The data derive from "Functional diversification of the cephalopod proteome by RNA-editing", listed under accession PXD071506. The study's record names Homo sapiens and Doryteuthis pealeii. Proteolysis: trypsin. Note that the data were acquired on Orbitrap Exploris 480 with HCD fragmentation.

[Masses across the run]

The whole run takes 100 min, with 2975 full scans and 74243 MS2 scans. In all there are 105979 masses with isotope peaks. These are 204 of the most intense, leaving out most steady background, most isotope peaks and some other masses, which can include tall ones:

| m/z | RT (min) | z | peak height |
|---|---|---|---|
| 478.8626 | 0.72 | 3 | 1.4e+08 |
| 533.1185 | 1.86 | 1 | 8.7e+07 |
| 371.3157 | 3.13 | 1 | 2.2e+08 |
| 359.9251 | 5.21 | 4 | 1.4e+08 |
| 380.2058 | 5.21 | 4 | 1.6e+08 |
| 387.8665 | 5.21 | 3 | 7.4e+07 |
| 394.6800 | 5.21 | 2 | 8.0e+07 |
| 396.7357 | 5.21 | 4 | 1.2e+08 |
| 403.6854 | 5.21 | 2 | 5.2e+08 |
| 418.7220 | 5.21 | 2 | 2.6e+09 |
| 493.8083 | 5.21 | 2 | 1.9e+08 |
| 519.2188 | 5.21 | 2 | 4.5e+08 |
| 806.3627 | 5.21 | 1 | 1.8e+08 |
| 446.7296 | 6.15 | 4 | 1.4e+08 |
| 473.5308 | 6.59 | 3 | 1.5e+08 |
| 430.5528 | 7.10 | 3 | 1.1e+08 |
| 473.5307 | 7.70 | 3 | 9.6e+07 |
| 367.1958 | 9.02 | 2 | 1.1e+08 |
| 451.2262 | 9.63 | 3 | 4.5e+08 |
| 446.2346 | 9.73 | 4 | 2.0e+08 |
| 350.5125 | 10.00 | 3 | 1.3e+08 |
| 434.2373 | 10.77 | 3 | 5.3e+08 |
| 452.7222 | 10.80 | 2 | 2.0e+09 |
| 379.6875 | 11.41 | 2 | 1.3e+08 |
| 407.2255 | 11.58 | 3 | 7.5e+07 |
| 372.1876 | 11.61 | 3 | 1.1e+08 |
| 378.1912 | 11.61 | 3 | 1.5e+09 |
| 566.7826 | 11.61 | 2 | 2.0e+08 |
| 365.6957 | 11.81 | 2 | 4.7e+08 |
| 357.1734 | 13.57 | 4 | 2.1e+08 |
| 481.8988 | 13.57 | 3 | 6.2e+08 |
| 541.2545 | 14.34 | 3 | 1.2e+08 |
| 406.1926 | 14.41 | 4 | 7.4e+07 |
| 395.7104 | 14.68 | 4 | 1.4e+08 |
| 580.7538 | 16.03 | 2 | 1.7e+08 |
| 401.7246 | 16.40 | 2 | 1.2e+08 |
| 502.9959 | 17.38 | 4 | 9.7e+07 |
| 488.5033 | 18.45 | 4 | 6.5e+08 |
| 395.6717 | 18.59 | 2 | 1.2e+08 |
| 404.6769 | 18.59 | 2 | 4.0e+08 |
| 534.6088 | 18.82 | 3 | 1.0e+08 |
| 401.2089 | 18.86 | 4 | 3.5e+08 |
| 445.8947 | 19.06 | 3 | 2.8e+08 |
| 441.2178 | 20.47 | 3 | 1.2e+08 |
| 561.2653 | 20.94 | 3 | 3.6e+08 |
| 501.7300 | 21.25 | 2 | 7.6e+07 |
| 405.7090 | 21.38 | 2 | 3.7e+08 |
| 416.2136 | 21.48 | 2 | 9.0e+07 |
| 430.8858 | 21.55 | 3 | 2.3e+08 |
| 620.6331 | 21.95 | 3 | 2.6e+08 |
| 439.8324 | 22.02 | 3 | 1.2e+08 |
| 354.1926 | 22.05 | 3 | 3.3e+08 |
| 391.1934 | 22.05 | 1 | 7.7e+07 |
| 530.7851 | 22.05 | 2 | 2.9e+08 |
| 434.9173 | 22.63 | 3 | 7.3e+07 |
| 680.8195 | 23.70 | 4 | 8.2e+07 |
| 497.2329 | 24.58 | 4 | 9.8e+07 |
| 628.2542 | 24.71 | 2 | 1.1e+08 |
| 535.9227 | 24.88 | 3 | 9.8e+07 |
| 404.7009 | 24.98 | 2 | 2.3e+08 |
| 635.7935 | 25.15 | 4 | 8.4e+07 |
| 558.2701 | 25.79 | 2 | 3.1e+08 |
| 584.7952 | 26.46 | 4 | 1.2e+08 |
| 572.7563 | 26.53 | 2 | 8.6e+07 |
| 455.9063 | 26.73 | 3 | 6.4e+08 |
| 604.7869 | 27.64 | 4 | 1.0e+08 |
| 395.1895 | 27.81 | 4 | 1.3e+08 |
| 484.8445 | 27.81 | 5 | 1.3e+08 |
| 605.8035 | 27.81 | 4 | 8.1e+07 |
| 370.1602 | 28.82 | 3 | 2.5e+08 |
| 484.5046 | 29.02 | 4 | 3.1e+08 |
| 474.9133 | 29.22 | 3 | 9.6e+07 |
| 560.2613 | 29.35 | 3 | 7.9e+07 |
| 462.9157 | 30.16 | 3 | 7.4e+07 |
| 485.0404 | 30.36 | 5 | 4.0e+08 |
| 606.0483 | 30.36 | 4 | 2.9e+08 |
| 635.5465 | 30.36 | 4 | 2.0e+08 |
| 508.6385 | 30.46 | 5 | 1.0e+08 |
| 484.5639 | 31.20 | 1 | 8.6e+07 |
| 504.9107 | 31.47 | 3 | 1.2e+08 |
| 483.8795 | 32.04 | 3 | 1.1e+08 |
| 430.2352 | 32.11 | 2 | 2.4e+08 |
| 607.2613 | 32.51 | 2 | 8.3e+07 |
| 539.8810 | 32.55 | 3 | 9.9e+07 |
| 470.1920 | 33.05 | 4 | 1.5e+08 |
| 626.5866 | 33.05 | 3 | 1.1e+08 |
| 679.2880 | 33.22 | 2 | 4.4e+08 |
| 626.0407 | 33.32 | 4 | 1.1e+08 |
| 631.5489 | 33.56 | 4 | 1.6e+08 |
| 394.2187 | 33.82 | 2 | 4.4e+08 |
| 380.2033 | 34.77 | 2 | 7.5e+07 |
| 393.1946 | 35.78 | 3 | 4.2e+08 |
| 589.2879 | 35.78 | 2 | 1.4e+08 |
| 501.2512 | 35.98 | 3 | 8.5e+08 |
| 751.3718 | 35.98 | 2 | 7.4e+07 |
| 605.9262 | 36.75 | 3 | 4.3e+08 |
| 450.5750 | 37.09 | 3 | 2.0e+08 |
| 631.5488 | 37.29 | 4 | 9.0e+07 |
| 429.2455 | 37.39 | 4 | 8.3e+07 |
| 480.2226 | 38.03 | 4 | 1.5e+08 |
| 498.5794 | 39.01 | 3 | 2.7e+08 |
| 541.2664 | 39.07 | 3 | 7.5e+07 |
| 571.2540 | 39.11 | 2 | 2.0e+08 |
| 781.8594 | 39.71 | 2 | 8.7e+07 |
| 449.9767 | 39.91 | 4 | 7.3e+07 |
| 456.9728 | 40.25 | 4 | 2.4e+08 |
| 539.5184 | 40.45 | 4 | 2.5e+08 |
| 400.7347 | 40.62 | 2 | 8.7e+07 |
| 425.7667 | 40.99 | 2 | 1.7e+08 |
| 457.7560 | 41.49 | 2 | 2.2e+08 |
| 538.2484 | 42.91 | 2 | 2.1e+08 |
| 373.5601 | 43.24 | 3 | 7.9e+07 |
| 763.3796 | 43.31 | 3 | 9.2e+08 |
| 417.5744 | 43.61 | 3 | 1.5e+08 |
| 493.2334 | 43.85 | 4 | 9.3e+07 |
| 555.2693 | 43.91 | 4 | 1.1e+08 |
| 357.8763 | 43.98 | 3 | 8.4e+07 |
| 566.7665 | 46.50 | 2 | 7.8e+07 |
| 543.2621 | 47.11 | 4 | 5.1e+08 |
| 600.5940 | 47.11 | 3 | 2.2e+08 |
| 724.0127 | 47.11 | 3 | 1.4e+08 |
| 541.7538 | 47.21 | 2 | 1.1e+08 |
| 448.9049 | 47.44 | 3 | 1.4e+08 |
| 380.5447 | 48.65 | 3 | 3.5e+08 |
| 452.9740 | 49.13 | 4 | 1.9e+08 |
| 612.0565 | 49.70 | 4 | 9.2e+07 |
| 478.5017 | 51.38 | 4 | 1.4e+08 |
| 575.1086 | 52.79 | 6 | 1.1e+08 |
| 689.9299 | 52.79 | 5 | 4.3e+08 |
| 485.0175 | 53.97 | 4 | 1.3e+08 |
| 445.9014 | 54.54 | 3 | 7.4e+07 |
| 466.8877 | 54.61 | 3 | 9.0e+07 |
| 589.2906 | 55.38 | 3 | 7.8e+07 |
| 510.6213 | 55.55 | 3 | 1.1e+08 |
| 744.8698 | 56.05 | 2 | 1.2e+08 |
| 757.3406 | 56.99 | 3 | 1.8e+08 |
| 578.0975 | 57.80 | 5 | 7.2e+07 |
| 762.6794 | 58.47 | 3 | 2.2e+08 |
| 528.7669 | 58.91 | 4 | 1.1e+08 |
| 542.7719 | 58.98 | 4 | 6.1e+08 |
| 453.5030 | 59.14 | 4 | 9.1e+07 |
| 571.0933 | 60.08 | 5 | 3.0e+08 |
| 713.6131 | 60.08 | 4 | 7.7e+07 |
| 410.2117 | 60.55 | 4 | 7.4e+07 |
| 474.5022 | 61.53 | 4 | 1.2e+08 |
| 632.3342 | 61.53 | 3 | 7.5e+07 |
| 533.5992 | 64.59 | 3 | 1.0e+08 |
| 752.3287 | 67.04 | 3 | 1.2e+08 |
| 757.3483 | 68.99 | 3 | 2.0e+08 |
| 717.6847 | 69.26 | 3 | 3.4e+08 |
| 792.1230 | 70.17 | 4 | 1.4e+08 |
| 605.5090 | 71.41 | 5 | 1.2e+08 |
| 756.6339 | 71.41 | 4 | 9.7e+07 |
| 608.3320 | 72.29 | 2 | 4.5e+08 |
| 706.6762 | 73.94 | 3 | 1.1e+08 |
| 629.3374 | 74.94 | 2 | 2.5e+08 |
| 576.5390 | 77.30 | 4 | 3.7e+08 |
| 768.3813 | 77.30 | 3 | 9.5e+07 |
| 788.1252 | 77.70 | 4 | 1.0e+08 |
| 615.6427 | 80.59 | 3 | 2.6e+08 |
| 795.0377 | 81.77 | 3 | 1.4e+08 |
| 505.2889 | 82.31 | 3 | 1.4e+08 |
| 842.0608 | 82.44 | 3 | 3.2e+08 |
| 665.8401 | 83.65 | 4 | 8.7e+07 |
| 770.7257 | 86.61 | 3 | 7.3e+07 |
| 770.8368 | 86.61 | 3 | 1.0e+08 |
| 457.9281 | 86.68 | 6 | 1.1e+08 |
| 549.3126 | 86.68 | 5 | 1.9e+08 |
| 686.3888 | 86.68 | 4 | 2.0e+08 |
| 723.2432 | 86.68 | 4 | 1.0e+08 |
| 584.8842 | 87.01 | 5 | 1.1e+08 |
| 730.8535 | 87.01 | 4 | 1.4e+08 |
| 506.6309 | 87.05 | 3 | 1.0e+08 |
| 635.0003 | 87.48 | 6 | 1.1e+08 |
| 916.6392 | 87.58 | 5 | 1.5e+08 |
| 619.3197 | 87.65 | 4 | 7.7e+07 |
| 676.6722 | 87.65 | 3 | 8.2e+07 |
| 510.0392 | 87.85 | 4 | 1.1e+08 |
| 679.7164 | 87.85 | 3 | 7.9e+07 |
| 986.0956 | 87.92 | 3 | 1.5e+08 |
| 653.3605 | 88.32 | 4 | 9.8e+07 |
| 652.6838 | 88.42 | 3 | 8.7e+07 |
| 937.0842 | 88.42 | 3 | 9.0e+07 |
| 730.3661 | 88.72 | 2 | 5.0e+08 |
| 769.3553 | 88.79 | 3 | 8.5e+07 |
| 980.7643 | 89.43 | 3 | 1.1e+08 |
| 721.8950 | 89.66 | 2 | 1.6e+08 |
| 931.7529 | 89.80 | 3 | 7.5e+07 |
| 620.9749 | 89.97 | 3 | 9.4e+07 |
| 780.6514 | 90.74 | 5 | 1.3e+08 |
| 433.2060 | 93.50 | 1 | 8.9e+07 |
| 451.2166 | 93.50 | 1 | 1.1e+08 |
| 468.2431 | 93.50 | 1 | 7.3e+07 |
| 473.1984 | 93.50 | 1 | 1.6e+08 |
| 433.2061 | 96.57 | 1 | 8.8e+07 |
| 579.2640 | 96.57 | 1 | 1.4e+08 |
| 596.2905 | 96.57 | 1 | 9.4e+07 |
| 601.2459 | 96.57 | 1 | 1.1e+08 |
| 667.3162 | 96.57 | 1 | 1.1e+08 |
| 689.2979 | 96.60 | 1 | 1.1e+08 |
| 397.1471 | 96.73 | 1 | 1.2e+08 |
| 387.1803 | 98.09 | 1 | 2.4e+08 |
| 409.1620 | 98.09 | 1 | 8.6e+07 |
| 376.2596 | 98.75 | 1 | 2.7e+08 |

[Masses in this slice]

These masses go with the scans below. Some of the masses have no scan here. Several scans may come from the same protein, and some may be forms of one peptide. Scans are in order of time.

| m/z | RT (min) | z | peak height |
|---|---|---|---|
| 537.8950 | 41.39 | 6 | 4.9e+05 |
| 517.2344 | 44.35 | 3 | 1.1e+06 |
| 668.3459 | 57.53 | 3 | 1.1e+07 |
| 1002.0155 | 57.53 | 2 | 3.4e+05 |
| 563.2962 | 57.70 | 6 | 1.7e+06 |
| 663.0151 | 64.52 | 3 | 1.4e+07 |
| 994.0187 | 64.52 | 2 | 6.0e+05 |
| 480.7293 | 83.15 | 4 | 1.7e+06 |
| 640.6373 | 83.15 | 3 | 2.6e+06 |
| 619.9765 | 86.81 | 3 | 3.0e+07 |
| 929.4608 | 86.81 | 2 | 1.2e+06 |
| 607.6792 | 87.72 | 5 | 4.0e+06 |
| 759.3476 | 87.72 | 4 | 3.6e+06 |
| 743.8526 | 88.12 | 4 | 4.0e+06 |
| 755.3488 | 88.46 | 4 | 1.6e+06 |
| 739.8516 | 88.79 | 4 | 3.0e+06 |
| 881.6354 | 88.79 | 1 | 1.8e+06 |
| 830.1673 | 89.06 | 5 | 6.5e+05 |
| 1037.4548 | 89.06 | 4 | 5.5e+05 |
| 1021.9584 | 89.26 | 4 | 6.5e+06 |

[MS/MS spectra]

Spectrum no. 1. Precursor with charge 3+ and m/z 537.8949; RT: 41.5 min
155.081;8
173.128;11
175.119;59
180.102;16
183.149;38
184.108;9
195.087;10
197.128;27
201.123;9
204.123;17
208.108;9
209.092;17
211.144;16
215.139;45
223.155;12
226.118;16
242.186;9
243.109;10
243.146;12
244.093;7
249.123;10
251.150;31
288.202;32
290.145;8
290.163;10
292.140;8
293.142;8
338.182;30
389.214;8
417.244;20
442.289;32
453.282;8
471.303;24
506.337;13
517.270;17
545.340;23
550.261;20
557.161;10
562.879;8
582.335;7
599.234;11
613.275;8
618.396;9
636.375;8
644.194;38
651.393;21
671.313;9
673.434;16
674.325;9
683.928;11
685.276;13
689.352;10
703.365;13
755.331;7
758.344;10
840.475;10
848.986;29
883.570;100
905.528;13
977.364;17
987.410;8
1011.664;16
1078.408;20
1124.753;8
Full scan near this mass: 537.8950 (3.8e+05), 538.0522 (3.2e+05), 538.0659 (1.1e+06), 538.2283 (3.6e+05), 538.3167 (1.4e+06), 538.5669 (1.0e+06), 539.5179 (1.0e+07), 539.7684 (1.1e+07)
Matches:
#1 ELPGHTGYLSC[+119.0041]C[+57.0215]R - 90%
Peak labels:
175.119	y1
215.139	a2
292.140	int(PGH)
557.161	y3
599.234	y9-H2O 2+
613.275	int(PGHTGY)
644.194	y4
674.325	b7-H2O
685.276	y11 2+
977.364	y7
1078.408	y8

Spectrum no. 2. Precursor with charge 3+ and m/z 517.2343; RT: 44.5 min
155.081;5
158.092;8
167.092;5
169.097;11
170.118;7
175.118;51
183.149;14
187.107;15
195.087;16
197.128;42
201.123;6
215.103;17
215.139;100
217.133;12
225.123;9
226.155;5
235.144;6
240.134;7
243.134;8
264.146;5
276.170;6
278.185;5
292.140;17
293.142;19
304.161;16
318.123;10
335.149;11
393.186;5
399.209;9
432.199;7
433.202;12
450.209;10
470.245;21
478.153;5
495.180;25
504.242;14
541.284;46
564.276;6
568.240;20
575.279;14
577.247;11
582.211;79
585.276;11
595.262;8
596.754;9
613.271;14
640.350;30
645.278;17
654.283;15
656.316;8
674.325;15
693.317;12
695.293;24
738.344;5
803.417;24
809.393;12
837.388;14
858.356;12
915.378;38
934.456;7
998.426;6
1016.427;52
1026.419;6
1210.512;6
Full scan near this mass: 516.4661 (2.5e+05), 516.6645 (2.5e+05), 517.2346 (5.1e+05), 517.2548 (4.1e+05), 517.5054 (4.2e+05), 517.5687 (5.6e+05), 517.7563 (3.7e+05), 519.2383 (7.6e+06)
Relative to scan 1, this peptide measures about 61.98 Da lighter. The peaks in common include scan 1's y1. Shifted by that mass, divided by the ion's charge: scan 1's y3 to 495.180, y4 to 582.211, y7 to 915.378, y8 to 1016.427, y11 2+ to 654.283.
Matches:
#1 ELPGHTGYLSC[+57.0215]C[+57.0215]R - 99%
Peak labels:
155.081	int(PG)
158.092	y1-NH3
167.092	int(GH-CO)
175.118	y1
195.087	int(GH)
201.123	int(LS)
215.139	a2
225.123	b2-H2O
243.134	b2
292.140	int(PGH)
318.123	y2-NH3
335.149	y2
393.186	int(PGHT)
450.209	int(PGHTG)
478.153	y3-NH3
495.180	y3
568.240	y9-H2O 2+
577.247	y9 2+
582.211	y4
596.754	y10-H2O 2+
613.271	int(PGHTGY)
645.278	y11-H2O 2+
654.283	y11 2+
674.325	b7-H2O
695.293	y5
837.388	b8-H2O
858.356	y6
915.378	y7
1016.427	y8
1210.512	y10

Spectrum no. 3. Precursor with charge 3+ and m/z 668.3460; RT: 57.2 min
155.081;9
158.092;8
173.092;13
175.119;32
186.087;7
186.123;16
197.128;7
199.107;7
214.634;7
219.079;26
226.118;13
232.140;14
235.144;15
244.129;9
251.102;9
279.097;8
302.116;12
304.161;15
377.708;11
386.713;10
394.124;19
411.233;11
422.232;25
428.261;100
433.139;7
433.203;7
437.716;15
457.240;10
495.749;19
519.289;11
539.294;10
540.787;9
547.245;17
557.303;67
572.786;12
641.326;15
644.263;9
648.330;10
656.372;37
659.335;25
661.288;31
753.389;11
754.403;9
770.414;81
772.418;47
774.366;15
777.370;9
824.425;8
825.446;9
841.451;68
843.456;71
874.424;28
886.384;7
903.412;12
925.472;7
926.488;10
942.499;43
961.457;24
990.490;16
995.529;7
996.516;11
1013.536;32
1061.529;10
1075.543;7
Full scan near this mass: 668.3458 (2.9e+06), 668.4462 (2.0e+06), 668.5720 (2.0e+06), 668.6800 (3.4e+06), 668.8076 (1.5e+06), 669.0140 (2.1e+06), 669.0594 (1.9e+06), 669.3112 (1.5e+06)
Matches:
#1 KAAADTTLAM[+15.9949]ATANVEPVGR - 99%
Peak labels:
155.081	int(AT-H2O)
158.092	y1-NH3
173.092	int(AT)
175.119	y1
186.087	int(AN)
197.128	int(PV)
214.634	y4 2+
219.079	int(AM[+15.9949])
226.118	int(ATA-H2O)
232.140	y2
244.129	int(ATA)
377.708	b8-H2O 2+
386.713	b8 2+
411.233	y4-NH3
422.232	b9 2+
428.261	y4
457.240	b5
495.749	b10 2+
539.294	y5-H2O
557.303	y5
572.786	b12-H2O 2+
641.326	b7-H2O
656.372	y6
659.335	b7
753.389	y7-NH3
754.403	b8-H2O
770.414	y7
772.418	b8
824.425	y8-NH3
825.446	b9-H2O
841.451	y8
843.456	b9
925.472	y9-NH3
926.488	b10-CH4SO
942.499	y9
990.490	b10
995.529	y10-H2O
996.516	y10-NH3
1013.536	y10
1061.529	b11

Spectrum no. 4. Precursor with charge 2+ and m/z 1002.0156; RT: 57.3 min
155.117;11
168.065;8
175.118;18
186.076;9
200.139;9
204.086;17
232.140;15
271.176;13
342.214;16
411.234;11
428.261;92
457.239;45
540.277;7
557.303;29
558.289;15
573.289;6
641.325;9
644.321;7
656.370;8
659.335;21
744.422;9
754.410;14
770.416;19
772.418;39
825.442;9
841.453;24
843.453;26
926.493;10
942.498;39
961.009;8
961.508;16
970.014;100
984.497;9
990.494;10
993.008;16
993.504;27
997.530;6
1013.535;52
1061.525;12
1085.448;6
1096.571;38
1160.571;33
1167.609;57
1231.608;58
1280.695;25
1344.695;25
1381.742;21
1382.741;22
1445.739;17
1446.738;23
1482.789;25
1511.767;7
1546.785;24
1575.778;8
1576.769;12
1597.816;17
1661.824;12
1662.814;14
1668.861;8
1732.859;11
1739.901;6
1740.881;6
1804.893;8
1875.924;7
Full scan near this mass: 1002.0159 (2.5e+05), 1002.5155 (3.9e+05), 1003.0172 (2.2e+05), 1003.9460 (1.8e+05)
Same neutral mass as scan 3, at another charge and at about the same time. Shared peaks include that scan's y2, y4, y5, y6, y7, y8, y9 and y10.
Matches:
#1 KAAADTTLAM[+15.9949]ATANVEPVGR - 99%
Peak labels:
175.118	y1
200.139	b2
232.140	y2
271.176	b3
342.214	b4
411.234	y4-NH3
428.261	y4
457.239	b5
540.277	b6-H2O
557.303	y5
558.289	b6
641.325	b7-H2O
656.370	y6
659.335	b7
744.422	a8
754.410	b8-H2O
770.416	y7
772.418	b8
825.442	b9-H2O
841.453	y8
843.453	b9
926.493	b10-CH4SO
942.498	y9
970.014	prec-CH4SO 2+
990.494	b10
993.008	prec-H2O 2+
993.504	prec-NH3 2+
997.530	b11-CH4SO
1013.535	y10
1061.525	b11
1096.571	y11-CH4SO
1160.571	y11
1167.609	y12-CH4SO
1231.608	y12
1280.695	y13-CH4SO
1344.695	y13
1381.742	y14-CH4SO
1382.741	y14-CH4SO 13C
1445.739	y14
1446.738	y14 13C
1482.789	y15-CH4SO
1511.767	b16-CH4SO
1546.785	y15
1575.778	b16
1576.769	b16 13C
1597.816	y16-CH4SO
1661.824	y16
1662.814	y16 13C
1668.861	y17-CH4SO
1732.859	y17
1739.901	y18-CH4SO

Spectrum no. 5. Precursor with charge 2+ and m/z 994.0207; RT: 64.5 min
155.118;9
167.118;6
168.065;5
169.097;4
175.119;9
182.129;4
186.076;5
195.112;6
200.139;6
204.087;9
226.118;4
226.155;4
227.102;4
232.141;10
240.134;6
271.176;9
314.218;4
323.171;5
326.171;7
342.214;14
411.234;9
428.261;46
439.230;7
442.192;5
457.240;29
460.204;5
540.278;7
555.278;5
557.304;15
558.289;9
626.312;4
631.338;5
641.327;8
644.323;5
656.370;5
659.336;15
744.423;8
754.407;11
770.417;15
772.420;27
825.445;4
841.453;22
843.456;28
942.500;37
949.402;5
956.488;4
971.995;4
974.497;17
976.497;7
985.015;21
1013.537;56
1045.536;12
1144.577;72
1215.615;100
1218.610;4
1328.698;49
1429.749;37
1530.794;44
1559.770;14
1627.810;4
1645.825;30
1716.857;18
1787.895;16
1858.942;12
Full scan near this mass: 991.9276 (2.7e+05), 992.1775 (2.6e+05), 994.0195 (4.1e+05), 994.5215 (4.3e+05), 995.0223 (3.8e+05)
Compared with scan 3, the neutral mass is about 15.99 Da lighter. Recurring here: scan 3's y2, y4, y5, y6, y7, y8, y9 and y10. Shifted by that mass: that scan's b10 to 974.497, b11 to 1045.536.
Matches:
#1 KAAADTTLAMATANVEPVGR - 99%
Peak labels:
175.119	y1
182.129	b2-H2O
200.139	b2
227.102	int(EP)
232.141	y2
271.176	b3
314.218	a4
326.171	int(VEP)
342.214	b4
411.234	y4-NH3
428.261	y4
439.230	b5-H2O
457.240	b5
540.278	b6-H2O
557.304	y5
558.289	b6
631.338	a7
641.327	b7-H2O
656.370	y6
659.336	b7
744.423	a8
754.407	b8-H2O
770.417	y7
772.420	b8
825.445	b9-H2O
841.453	y8
843.456	b9
942.500	y9
956.488	b10-H2O
974.497	b10
985.015	prec-H2O 2+
1013.537	y10
1045.536	b11
1144.577	y11
1215.615	y12
1328.698	y13
1429.749	y14
1530.794	y15
1559.770	b16
1627.810	y16-H2O
1645.825	y16
1716.857	y17
1787.895	y18
1858.942	y19

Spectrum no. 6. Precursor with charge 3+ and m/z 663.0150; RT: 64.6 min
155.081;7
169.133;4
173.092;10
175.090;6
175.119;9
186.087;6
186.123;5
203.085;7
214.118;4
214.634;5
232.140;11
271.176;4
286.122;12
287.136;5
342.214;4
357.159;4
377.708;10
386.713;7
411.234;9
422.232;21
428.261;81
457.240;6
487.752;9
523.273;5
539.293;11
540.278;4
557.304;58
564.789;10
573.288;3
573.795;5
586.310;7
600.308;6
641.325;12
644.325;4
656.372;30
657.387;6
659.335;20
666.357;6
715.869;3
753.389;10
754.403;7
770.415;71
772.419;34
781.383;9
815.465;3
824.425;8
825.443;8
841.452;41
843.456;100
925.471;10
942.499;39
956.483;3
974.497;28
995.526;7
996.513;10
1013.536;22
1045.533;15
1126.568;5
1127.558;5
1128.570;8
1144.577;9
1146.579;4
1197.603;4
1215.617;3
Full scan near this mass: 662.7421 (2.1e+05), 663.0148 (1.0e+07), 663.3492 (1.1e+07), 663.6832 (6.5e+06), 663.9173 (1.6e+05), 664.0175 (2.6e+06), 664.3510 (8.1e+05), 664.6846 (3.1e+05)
Same neutral mass as scan 5, at another charge and at about the same time. Shared peaks include that scan's y5, y6, y7, y8, y9, y10, y11 and y12.
Matches:
#1 KAAADTTLAMATANVEPVGR - 99%
Peak labels:
155.081	int(AT-H2O)
173.092	int(AT)
175.090	int(AM-CO)
175.119	y1
186.087	int(AN)
186.123	int(NV-CO)
203.085	int(AM)
214.118	int(NV)
214.634	y4 2+
232.140	y2
271.176	b3
287.136	int(TAN)
342.214	b4
377.708	b8-H2O 2+
386.713	b8 2+
411.234	y4-NH3
422.232	b9 2+
428.261	y4
457.240	b5
487.752	b10 2+
523.273	b11 2+
539.293	y5-H2O
540.278	b6-H2O
557.304	y5
564.789	b12-H2O 2+
573.795	b12 2+
600.308	b13-H2O 2+
641.325	b7-H2O
656.372	y6
659.335	b7
715.869	b15 2+
753.389	y7-NH3
754.403	b8-H2O
770.415	y7
772.419	b8
815.465	a9
824.425	y8-NH3
825.443	b9-H2O
841.452	y8
843.456	b9
925.471	y9-NH3
942.499	y9
956.483	b10-H2O
974.497	b10
995.526	y10-H2O
996.513	y10-NH3
1013.536	y10
1045.533	b11
1126.568	y11-H2O
1127.558	y11-NH3
1128.570	b12-H2O
1144.577	y11
1146.579	b12
1197.603	y12-H2O
1215.617	y12

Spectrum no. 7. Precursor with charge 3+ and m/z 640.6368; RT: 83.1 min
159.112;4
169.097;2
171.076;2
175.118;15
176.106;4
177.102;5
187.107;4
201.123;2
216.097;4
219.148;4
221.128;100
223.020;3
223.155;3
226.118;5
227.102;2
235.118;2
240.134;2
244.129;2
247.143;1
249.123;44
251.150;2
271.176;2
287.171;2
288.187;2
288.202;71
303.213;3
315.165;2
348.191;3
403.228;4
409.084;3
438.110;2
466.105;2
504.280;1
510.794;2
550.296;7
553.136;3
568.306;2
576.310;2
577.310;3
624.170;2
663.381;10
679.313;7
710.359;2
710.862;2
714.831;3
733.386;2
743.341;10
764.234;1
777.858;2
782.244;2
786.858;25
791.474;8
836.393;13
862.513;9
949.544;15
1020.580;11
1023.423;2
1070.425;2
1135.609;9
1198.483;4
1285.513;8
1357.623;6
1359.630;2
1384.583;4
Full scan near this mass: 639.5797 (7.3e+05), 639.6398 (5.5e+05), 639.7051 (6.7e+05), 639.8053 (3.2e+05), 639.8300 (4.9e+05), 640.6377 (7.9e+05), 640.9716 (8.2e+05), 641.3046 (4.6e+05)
Matches:
#1 TFVSGAC[+119.0041]DASAKLFDIR - 90%
Peak labels:
159.112	int(VS-CO)
169.097	int(VS-H2O)
175.118	y1
187.107	int(VS)
216.097	int(SGA)
219.148	int(FV-CO)
221.128	a2
226.118	int(VSG-H2O)
244.129	int(VSG)
247.143	int(FV)
249.123	b2
271.176	y2-NH3
287.171	int(SAK)
288.202	y2
315.165	int(VSGA)
348.191	b3
403.228	y3
409.084	int(AC[+119.0041]D)
438.110	int(SGAC[+119.0041])
466.105	int(GAC[+119.0041]D)
504.280	int(KLFD)
510.794	y9 2+
550.296	y4
568.306	y10 2+
663.381	y5
679.313	y11 2+
714.831	y12 2+
743.341	y13 2+
777.858	y14-H2O 2+
786.858	y14 2+
791.474	y6
836.393	y15 2+
862.513	y7
949.544	y8
1020.580	y9
1135.609	y10
1357.623	y11

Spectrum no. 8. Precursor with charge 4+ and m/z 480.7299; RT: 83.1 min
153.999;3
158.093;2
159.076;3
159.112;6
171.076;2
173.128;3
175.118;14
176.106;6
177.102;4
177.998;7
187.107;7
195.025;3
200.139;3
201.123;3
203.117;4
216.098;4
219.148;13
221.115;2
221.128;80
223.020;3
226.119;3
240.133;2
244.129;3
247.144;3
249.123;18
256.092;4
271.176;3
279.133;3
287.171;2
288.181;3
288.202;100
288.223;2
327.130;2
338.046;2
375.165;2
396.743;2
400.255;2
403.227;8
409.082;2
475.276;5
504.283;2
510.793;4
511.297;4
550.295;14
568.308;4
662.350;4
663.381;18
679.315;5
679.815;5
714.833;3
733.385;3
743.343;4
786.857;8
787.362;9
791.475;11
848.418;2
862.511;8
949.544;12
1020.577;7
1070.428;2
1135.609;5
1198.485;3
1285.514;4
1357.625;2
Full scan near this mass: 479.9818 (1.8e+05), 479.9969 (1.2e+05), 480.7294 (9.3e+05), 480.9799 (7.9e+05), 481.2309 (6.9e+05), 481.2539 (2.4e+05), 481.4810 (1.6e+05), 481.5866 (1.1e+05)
Same neutral mass as scan 7, in a different charge state and at about the same time. Recurring here: scan 7's y9 2+, y10, y10 2+, y11, y11 2+, y12 2+, y13 2+ and y14 2+.
Matches:
#1 TFVSGAC[+119.0041]DASAKLFDIR - 90%
Peak labels:
158.093	y1-NH3
159.076	int(AS)
159.112	int(VS-CO)
175.118	y1
187.107	int(VS)
200.139	int(AK)
216.098	int(SGA)
219.148	int(FV-CO)
221.128	a2
226.119	int(VSG-H2O)
244.129	int(VSG)
247.144	int(FV)
249.123	b2
271.176	y2-NH3
287.171	int(SAK)
288.202	y2
338.046	int(C[+119.0041]D)
400.255	int(SAKL)
403.227	y3
409.082	int(AC[+119.0041]D)
475.276	y8 2+
504.283	int(KLFD)
510.793	y9 2+
511.297	y9 2+ 13C
550.295	y4
568.308	y10 2+
663.381	y5
679.315	y11 2+
679.815	y11 2+ 13C
714.833	y12 2+
743.343	y13 2+
786.857	y14 2+
787.362	y14 2+ 13C
791.475	y6
862.511	y7
949.544	y8
1020.577	y9
1135.609	y10
1357.625	y11

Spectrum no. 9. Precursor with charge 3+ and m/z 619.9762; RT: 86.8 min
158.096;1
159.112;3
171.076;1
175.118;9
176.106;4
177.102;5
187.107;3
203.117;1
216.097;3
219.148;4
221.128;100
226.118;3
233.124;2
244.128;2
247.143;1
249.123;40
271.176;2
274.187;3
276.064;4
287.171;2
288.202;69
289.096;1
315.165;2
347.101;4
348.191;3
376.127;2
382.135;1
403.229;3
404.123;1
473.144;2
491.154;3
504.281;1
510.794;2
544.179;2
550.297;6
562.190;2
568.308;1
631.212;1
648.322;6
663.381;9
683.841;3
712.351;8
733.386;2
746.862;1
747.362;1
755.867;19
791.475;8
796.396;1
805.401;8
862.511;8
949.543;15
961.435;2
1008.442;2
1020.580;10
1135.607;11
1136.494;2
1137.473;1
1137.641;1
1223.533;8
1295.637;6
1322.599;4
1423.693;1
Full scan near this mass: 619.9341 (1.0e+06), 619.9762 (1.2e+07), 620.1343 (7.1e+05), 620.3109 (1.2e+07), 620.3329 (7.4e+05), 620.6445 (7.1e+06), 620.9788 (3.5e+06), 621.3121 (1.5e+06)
Against scan 7, this peptide measures about 61.98 Da lighter. Shared peaks include scan 7's y5, y6, y7, y8, y9, y9 2+, y10 and y10 2+. Moved by the same mass, divided by the ion's charge: scan 7's y11 to 1295.637, y11 2+ to 648.322, y12 2+ to 683.841, y13 2+ to 712.351, y14 2+ to 755.867.
Matches:
#1 TFVSGAC[+57.0215]DASAKLFDIR - 99%
Peak labels:
159.112	int(VS-CO)
175.118	y1
187.107	int(VS)
216.097	int(SGA)
219.148	int(FV-CO)
221.128	a2
226.118	int(VSG-H2O)
244.128	int(VSG)
247.143	int(FV)
249.123	b2
271.176	y2-NH3
276.064	int(C[+57.0215]D)
287.171	int(SAK)
288.202	y2
289.096	int(GAC[+57.0215])
315.165	int(VSGA)
347.101	int(AC[+57.0215]D)
348.191	b3
376.127	int(SGAC[+57.0215])
403.229	y3
404.123	int(GAC[+57.0215]D)
504.281	int(KLFD)
510.794	y9 2+
550.297	y4
568.308	y10 2+
648.322	y11 2+
663.381	y5
683.841	y12 2+
712.351	y13 2+
746.862	y14-H2O 2+
747.362	y14-H2O 2+ 13C
755.867	y14 2+
791.475	y6
796.396	y15-H2O 2+
805.401	y15 2+
862.511	y7
949.543	y8
1020.580	y9
1135.607	y10
1295.637	y11
1423.693	y13

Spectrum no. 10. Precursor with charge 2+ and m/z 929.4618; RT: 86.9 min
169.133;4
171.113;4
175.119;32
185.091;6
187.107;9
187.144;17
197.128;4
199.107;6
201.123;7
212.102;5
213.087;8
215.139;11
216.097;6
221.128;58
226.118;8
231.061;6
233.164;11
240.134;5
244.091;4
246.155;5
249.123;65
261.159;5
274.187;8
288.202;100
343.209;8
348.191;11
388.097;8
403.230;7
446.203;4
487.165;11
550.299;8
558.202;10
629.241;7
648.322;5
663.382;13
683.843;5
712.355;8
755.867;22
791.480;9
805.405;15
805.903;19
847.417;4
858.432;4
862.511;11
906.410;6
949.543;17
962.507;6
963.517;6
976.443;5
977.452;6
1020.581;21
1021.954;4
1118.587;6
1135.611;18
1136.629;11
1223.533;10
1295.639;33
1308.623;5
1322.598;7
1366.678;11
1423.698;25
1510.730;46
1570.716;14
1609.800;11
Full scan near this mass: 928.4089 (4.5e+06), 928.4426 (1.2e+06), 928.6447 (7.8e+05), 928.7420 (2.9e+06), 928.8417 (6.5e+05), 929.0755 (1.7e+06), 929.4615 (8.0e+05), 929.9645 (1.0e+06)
The same neutral mass as scan 9, at another charge and at about the same time. Shared peaks include that scan's y10, y11, y11 2+, y12 2+, y13, y13 2+, y14 2+ and y15 2+.
Matches:
#1 TFVSGAC[+57.0215]DASAKLFDIR - 99%
Peak labels:
175.119	y1
187.107	int(VS)
216.097	int(SGA)
221.128	a2
233.164	int(LF-CO)
249.123	b2
261.159	int(LF)
288.202	y2
348.191	b3
403.230	y3
550.299	y4
648.322	y11 2+
663.382	y5
683.843	y12 2+
712.355	y13 2+
755.867	y14 2+
791.480	y6
805.405	y15 2+
805.903	y15 2+ 13C
862.511	y7
949.543	y8
1020.581	y9
1118.587	y10-NH3
1135.611	y10
1295.639	y11
1308.623	b13
1366.678	y12
1423.698	y13
1510.730	y14
1570.716	b15
1609.800	y15

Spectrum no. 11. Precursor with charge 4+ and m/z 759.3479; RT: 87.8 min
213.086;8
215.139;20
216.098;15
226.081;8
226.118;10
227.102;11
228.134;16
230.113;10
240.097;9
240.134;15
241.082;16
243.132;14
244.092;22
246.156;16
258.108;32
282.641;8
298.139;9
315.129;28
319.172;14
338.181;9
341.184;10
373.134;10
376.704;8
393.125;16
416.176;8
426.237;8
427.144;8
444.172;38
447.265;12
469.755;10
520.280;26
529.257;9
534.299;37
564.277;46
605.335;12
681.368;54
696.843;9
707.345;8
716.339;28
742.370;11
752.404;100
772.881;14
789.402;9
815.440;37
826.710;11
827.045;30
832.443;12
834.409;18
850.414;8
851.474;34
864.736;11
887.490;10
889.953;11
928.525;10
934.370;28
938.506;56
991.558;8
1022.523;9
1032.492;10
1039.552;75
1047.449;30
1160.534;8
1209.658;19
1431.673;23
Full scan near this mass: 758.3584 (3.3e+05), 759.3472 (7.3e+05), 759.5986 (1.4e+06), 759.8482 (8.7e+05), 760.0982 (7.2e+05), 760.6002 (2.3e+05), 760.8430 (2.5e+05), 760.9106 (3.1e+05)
Matches:
#1 ADQEIGM[+15.9949]YSHDNIIC[+119.0041]GITSVAFSKSGR - 90%
Peak labels:
215.139	int(IT)
216.098	int(DQ-CO)
228.134	int(NI)
230.113	int(QE-CO)
240.097	int(QE-H2O)
243.132	int(EI)
244.092	int(DQ)
258.108	int(QE)
315.129	b3
319.172	y3
341.184	y6 2+
373.134	int(DQE)
376.704	y7 2+
393.125	int(IC[+119.0041]G)
416.176	a4
426.237	y8 2+
427.144	b4-NH3
444.172	b4
447.265	y4
469.755	y9 2+
520.280	y10 2+
534.299	y5
605.335	y12 2+
681.368	y6
716.339	y13 2+
752.404	y7
772.881	y14 2+
826.710	y22 3+
827.045	y22 3+ 13C
851.474	y8
938.506	y9
1022.523	y10-NH3
1039.552	y10
1209.658	y12
1431.673	y13

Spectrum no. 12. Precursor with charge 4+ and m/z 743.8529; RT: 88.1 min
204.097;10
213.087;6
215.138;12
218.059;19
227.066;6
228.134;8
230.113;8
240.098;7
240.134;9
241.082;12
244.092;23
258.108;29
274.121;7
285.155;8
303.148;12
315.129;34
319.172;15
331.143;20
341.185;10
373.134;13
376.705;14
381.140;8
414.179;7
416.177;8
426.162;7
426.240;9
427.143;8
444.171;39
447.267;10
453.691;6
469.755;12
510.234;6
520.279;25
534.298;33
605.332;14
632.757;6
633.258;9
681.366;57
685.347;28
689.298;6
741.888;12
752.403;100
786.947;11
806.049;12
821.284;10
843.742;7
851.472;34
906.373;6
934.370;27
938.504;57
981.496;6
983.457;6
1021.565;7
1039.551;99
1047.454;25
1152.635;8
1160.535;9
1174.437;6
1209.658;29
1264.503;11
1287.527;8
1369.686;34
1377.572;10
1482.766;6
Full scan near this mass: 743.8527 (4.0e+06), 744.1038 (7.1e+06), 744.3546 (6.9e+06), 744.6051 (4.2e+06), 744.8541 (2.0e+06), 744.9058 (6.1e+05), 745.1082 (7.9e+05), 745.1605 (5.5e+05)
Against scan 11, the neutral mass is about 61.98 Da lighter. The peaks in common include that scan's y8, y8 2+, y9, y9 2+, y10, y10 2+, y12 and y12 2+. Moved by the same mass, divided by the ion's charge: that scan's y13 to 1369.686, y13 2+ to 685.347, y14 2+ to 741.888, y22 3+ to 806.049.
Matches:
#1 ADQEIGM[+15.9949]YSHDNIIC[+57.0215]GITSVAFSKSGR - 99%
Peak labels:
215.138	int(IT)
218.059	int(C[+57.0215]G)
228.134	int(NI)
230.113	int(QE-CO)
240.098	int(QE-H2O)
244.092	int(DQ)
258.108	int(QE)
274.121	int(IC[+57.0215])
315.129	b3
319.172	y3
331.143	int(IC[+57.0215]G)
341.185	y6 2+
373.134	int(DQE)
376.705	y7 2+
416.177	a4
426.162	b4-H2O
426.240	y8 2+
427.143	b4-NH3
444.171	b4
447.267	y4
469.755	y9 2+
520.279	y10 2+
534.298	y5
605.332	y12 2+
681.366	y6
685.347	y13 2+
741.888	y14 2+
752.403	y7
806.049	y22 3+
843.742	y23 3+
851.472	y8
906.373	b8-H2O
938.504	y9
981.496	y18 2+
1039.551	y10
1152.635	y11
1209.658	y12
1369.686	y13
1482.766	y14

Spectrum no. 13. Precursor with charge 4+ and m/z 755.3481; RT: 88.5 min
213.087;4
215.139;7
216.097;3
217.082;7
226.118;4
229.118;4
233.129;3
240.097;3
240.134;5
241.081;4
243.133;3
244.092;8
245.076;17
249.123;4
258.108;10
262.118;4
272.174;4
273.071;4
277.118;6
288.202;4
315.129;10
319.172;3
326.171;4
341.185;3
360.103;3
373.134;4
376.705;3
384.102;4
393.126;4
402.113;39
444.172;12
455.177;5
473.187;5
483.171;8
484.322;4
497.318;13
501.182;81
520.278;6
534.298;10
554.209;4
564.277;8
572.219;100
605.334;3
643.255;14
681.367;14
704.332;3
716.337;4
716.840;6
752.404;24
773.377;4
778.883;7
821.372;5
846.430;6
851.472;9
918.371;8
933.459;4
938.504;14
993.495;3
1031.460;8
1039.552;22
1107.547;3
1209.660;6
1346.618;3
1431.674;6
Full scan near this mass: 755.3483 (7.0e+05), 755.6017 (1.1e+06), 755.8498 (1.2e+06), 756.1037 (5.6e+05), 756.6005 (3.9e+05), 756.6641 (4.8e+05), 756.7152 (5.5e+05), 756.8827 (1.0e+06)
Compared with scan 11, the neutral mass is about 16.00 Da lighter. Shared peaks include that scan's y8, y9, y10, y10 2+, y12, y12 2+, y13 and y13 2+. Moved by the same mass, divided by the ion's charge: that scan's y22 3+ to 821.372.
Matches:
#1 ADQEIGMYSHDNIIC[+119.0041]GITSVAFSKSGR - 90%
Peak labels:
315.129	b3
319.172	y3
341.185	y6 2+
373.134	int(DQE)
376.705	y7 2+
393.126	int(IC[+119.0041]G)
444.172	b4
520.278	y10 2+
534.298	y5
605.334	y12 2+
681.367	y6
704.332	y19 3+
716.337	y13 2+
716.840	y13 2+ 13C
752.404	y7
821.372	y22 3+
851.472	y8
938.504	y9
1039.552	y10
1209.660	y12
1431.674	y13

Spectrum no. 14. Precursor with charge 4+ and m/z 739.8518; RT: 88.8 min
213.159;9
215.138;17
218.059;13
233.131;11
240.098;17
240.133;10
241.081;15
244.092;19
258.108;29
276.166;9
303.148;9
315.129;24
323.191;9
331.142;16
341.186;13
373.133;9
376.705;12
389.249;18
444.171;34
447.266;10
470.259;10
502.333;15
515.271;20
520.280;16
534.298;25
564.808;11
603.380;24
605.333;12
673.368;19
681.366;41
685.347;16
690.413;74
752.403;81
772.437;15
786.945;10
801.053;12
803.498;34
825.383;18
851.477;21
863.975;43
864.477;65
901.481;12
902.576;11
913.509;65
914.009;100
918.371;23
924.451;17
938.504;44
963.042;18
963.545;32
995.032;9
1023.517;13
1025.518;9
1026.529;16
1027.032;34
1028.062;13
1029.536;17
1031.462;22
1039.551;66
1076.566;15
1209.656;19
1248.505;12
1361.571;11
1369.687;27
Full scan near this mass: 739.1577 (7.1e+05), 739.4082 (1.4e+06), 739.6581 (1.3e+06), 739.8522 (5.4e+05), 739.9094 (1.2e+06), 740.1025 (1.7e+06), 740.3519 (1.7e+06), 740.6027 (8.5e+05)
Relative to scan 12, this peptide measures about 16.00 Da lighter. Recurring here: scan 12's y8, y9, y10, y10 2+, y12, y12 2+, y13 and y13 2+.
Matches:
#1 ADQEIGMYSHDNIIC[+57.0215]GITSVAFSKSGR - 90%
Peak labels:
315.129	b3
331.142	int(IC[+57.0215]G)
341.186	y6 2+
373.133	int(DQE)
376.705	y7 2+
444.171	b4
447.266	y4
520.280	y10 2+
534.298	y5
605.333	y12 2+
681.366	y6
685.347	y13 2+
752.403	y7
851.477	y8
938.504	y9
1039.551	y10
1209.656	y12
1369.687	y13
Looks chimeric with: VGM[+15.9949]KQIVEQVVGARPNEAEVLSTILTR (4+), giving y2 276.166, y3 389.249, y4 502.333, y5 603.380, b6 673.368, y6 690.413, b7 772.437, y7 803.498, b8 901.481, b9 1029.536

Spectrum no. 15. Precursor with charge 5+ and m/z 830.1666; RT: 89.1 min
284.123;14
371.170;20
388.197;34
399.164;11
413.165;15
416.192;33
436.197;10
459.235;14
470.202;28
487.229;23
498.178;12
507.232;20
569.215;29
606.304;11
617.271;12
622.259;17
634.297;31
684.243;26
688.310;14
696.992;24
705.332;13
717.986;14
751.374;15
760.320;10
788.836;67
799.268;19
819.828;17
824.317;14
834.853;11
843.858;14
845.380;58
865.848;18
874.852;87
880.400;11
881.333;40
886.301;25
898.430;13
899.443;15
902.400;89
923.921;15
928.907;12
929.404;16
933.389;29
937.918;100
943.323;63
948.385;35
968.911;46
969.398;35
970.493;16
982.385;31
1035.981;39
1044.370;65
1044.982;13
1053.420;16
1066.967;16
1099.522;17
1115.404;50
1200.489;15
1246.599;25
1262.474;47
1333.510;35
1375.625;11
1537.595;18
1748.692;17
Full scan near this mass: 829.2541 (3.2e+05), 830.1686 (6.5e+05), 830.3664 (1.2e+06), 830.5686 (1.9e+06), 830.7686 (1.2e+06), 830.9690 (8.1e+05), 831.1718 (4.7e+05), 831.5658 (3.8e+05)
Matches:
#1 DGIC[+57.0215]KQTFTGHESDINAITYFPNGFAFATGSDDATC[+119.0041]R - 85%
Peak labels:
416.192	int(FPNG)
459.235	int(GIC[+57.0215]K)
487.229	int(PNGFA)
498.178	y3
569.215	y4
634.297	int(PNGFAF)
684.243	y5
696.992	b19 3+
788.836	b14 2+
799.268	y6
845.380	b15 2+
865.848	y16-H2O 2+
874.852	y16 2+
886.301	y7
902.400	b16 2+
928.907	b17-H2O 2+
929.404	b17-NH3 2+
937.918	b17 2+
943.323	y8
948.385	y17 2+
1035.981	b19-H2O 2+
1044.370	y9
1044.982	b19 2+
1115.404	y10
1262.474	y11
1333.510	y12
1537.595	y14
1748.692	y16

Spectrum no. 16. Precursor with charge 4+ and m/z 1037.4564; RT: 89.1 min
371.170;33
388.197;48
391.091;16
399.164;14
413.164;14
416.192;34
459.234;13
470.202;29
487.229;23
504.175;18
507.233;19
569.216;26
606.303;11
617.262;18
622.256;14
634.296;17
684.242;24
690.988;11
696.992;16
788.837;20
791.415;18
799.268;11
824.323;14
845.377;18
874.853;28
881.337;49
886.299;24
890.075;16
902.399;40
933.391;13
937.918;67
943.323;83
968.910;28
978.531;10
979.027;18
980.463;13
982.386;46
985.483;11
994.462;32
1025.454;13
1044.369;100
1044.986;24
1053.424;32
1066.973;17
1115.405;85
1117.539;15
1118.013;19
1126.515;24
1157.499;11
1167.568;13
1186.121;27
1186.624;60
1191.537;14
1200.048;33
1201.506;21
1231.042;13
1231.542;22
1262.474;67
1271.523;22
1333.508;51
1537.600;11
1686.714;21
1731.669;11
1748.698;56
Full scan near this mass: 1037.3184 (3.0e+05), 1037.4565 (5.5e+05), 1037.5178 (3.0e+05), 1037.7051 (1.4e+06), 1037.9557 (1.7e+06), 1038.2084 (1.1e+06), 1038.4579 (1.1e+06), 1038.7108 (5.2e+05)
The same neutral mass as scan 15, in a different charge state and at about the same time. Shared peaks include scan 15's y8, y9, y10, y11, y12, y14, y16 and y16 2+.
Matches:
#1 DGIC[+57.0215]KQTFTGHESDINAITYFPNGFAFATGSDDATC[+119.0041]R - 85%
Peak labels:
416.192	int(FPNG)
459.234	int(GIC[+57.0215]K)
487.229	int(PNGFA)
569.216	y4
634.296	int(PNGFAF)
684.242	y5
696.992	b19 3+
788.837	b14 2+
799.268	y6
845.377	b15 2+
874.853	y16 2+
886.299	y7
902.399	b16 2+
937.918	b17 2+
943.323	y8
994.462	b18 2+
1044.369	y9
1044.986	b19 2+
1115.405	y10
1126.515	b20 2+
1191.537	b21-NH3 2+
1200.048	b21 2+
1262.474	y11
1333.508	y12
1537.600	y14
1731.669	y16-NH3
1748.698	y16

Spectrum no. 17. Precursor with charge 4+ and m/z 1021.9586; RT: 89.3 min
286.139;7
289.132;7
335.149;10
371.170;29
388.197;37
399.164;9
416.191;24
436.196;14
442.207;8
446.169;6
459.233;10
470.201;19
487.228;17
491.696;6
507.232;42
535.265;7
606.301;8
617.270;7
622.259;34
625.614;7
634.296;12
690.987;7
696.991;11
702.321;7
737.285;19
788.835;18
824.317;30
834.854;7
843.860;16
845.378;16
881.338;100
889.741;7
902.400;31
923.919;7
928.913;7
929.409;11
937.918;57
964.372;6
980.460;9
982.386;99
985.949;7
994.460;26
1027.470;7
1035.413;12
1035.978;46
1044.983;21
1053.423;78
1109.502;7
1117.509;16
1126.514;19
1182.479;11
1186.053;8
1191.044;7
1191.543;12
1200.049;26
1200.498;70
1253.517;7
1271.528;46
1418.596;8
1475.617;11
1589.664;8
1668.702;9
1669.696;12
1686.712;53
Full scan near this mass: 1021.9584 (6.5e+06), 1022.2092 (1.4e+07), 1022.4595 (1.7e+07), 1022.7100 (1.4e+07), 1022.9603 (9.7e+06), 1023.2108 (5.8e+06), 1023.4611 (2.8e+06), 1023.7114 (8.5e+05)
Compared with scan 16, this peptide measures about 61.99 Da lighter. The peaks in common include that scan's b15 2+, b16 2+, b17 2+, b18 2+, b19 2+, b19 3+, b20 2+ and b21 2+. Shifted by that mass: that scan's y4 to 507.232, y5 to 622.259, y6 to 737.285, y7 to 824.317, y8 to 881.338.
Matches:
#1 DGIC[+57.0215]KQTFTGHESDINAITYFPNGFAFATGSDDATC[+57.0215]R - 99%
Peak labels:
286.139	b3
289.132	int(C[+57.0215]K)
335.149	y2
416.191	int(FPNG)
436.196	y3
446.169	b4
459.233	int(GIC[+57.0215]K)
487.228	int(PNGFA)
491.696	y9 2+
507.232	y4
622.259	y5
625.614	b17 3+
634.296	int(PNGFAF)
696.991	b19 3+
702.321	b6
737.285	y6
788.835	b14 2+
824.317	y7
834.854	y16-H2O 2+
843.860	y16 2+
845.378	b15 2+
881.338	y8
889.741	b24 3+
902.400	b16 2+
928.913	b17-H2O 2+
929.409	b17-NH3 2+
937.918	b17 2+
964.372	y9-H2O
982.386	y9
985.949	b18-NH3 2+
994.460	b18 2+
1035.413	y10-H2O
1035.978	b19-H2O 2+
1044.983	b19 2+
1053.423	y10
1117.509	b20-H2O 2+
1126.514	b20 2+
1182.479	y11-H2O
1191.044	b21-H2O 2+
1191.543	b21-NH3 2+
1200.049	b21 2+
1200.498	y11
1253.517	y12-H2O
1271.528	y12
1418.596	y13
1475.617	y14
1589.664	y15
1668.702	y16-H2O
1669.696	y16-NH3
1686.712	y16

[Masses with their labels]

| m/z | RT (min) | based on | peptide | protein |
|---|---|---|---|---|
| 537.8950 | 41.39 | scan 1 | ELPGHTGYLSC[+119.0041]C[+57.0215]R | Guanine nucleotide-binding protein subunit beta (Q6TQF6) (or a close relative) |
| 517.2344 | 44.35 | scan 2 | ELPGHTGYLSC[+57.0215]C[+57.0215]R | Guanine nucleotide-binding protein subunit beta (Q6TQF6) (or a close relative) |
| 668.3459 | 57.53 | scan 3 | KAAADTTLAM[+15.9949]ATANVEPVGR | Guanine nucleotide-binding protein subunit beta (Q6TQF6) |
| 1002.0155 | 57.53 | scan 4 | KAAADTTLAM[+15.9949]ATANVEPVGR | Guanine nucleotide-binding protein subunit beta (Q6TQF6) |
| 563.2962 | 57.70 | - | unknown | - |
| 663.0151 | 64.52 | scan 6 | KAAADTTLAMATANVEPVGR | Guanine nucleotide-binding protein subunit beta (Q6TQF6) |
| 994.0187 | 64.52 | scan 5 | KAAADTTLAMATANVEPVGR | Guanine nucleotide-binding protein subunit beta (Q6TQF6) |
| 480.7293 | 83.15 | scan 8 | TFVSGAC[+119.0041]DASAKLFDIR | Guanine nucleotide-binding protein subunit beta (Q6TQF6) |
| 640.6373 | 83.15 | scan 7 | TFVSGAC[+119.0041]DASAKLFDIR | Guanine nucleotide-binding protein subunit beta (Q6TQF6) |
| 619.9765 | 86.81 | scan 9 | TFVSGAC[+57.0215]DASAKLFDIR | Guanine nucleotide-binding protein subunit beta (Q6TQF6) |
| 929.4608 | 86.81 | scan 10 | TFVSGAC[+57.0215]DASAKLFDIR | Guanine nucleotide-binding protein subunit beta (Q6TQF6) |
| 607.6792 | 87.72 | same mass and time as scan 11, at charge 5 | ADQEIGM[+15.9949]YSHDNIIC[+119.0041]GITSVAFSKSGR | Guanine nucleotide-binding protein subunit beta (Q6TQF6) |
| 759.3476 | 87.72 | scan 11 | ADQEIGM[+15.9949]YSHDNIIC[+119.0041]GITSVAFSKSGR | Guanine nucleotide-binding protein subunit beta (Q6TQF6) |
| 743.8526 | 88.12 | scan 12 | ADQEIGM[+15.9949]YSHDNIIC[+57.0215]GITSVAFSKSGR | Guanine nucleotide-binding protein subunit beta (Q6TQF6) |
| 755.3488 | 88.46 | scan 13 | ADQEIGMYSHDNIIC[+119.0041]GITSVAFSKSGR | Guanine nucleotide-binding protein subunit beta (Q6TQF6) |
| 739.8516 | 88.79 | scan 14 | ADQEIGMYSHDNIIC[+57.0215]GITSVAFSKSGR | Guanine nucleotide-binding protein subunit beta (Q6TQF6) |
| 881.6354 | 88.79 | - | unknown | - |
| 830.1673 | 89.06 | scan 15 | DGIC[+57.0215]KQTFTGHESDINAITYFPNGFAFATGSDDATC[+119.0041]R | Guanine nucleotide-binding protein subunit beta (Q6TQF6) |
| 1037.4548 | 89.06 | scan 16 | DGIC[+57.0215]KQTFTGHESDINAITYFPNGFAFATGSDDATC[+119.0041]R | Guanine nucleotide-binding protein subunit beta (Q6TQF6) |
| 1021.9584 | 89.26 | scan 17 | DGIC[+57.0215]KQTFTGHESDINAITYFPNGFAFATGSDDATC[+57.0215]R | Guanine nucleotide-binding protein subunit beta (Q6TQF6) |

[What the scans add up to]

- Scans 1, 2, 3, 4, 5, 6, 7, 8, 9, 10, 11, 12, 13, 14, 15, 16 and 17: 5 peptides of Guanine nucleotide-binding protein subunit beta (Q6TQF6, Doryteuthis pealeii). These scans cover residues 24-43, 139-151, 199-252 and 258-284 of its 341 residues. 1 of the peptides could also come from a close relative.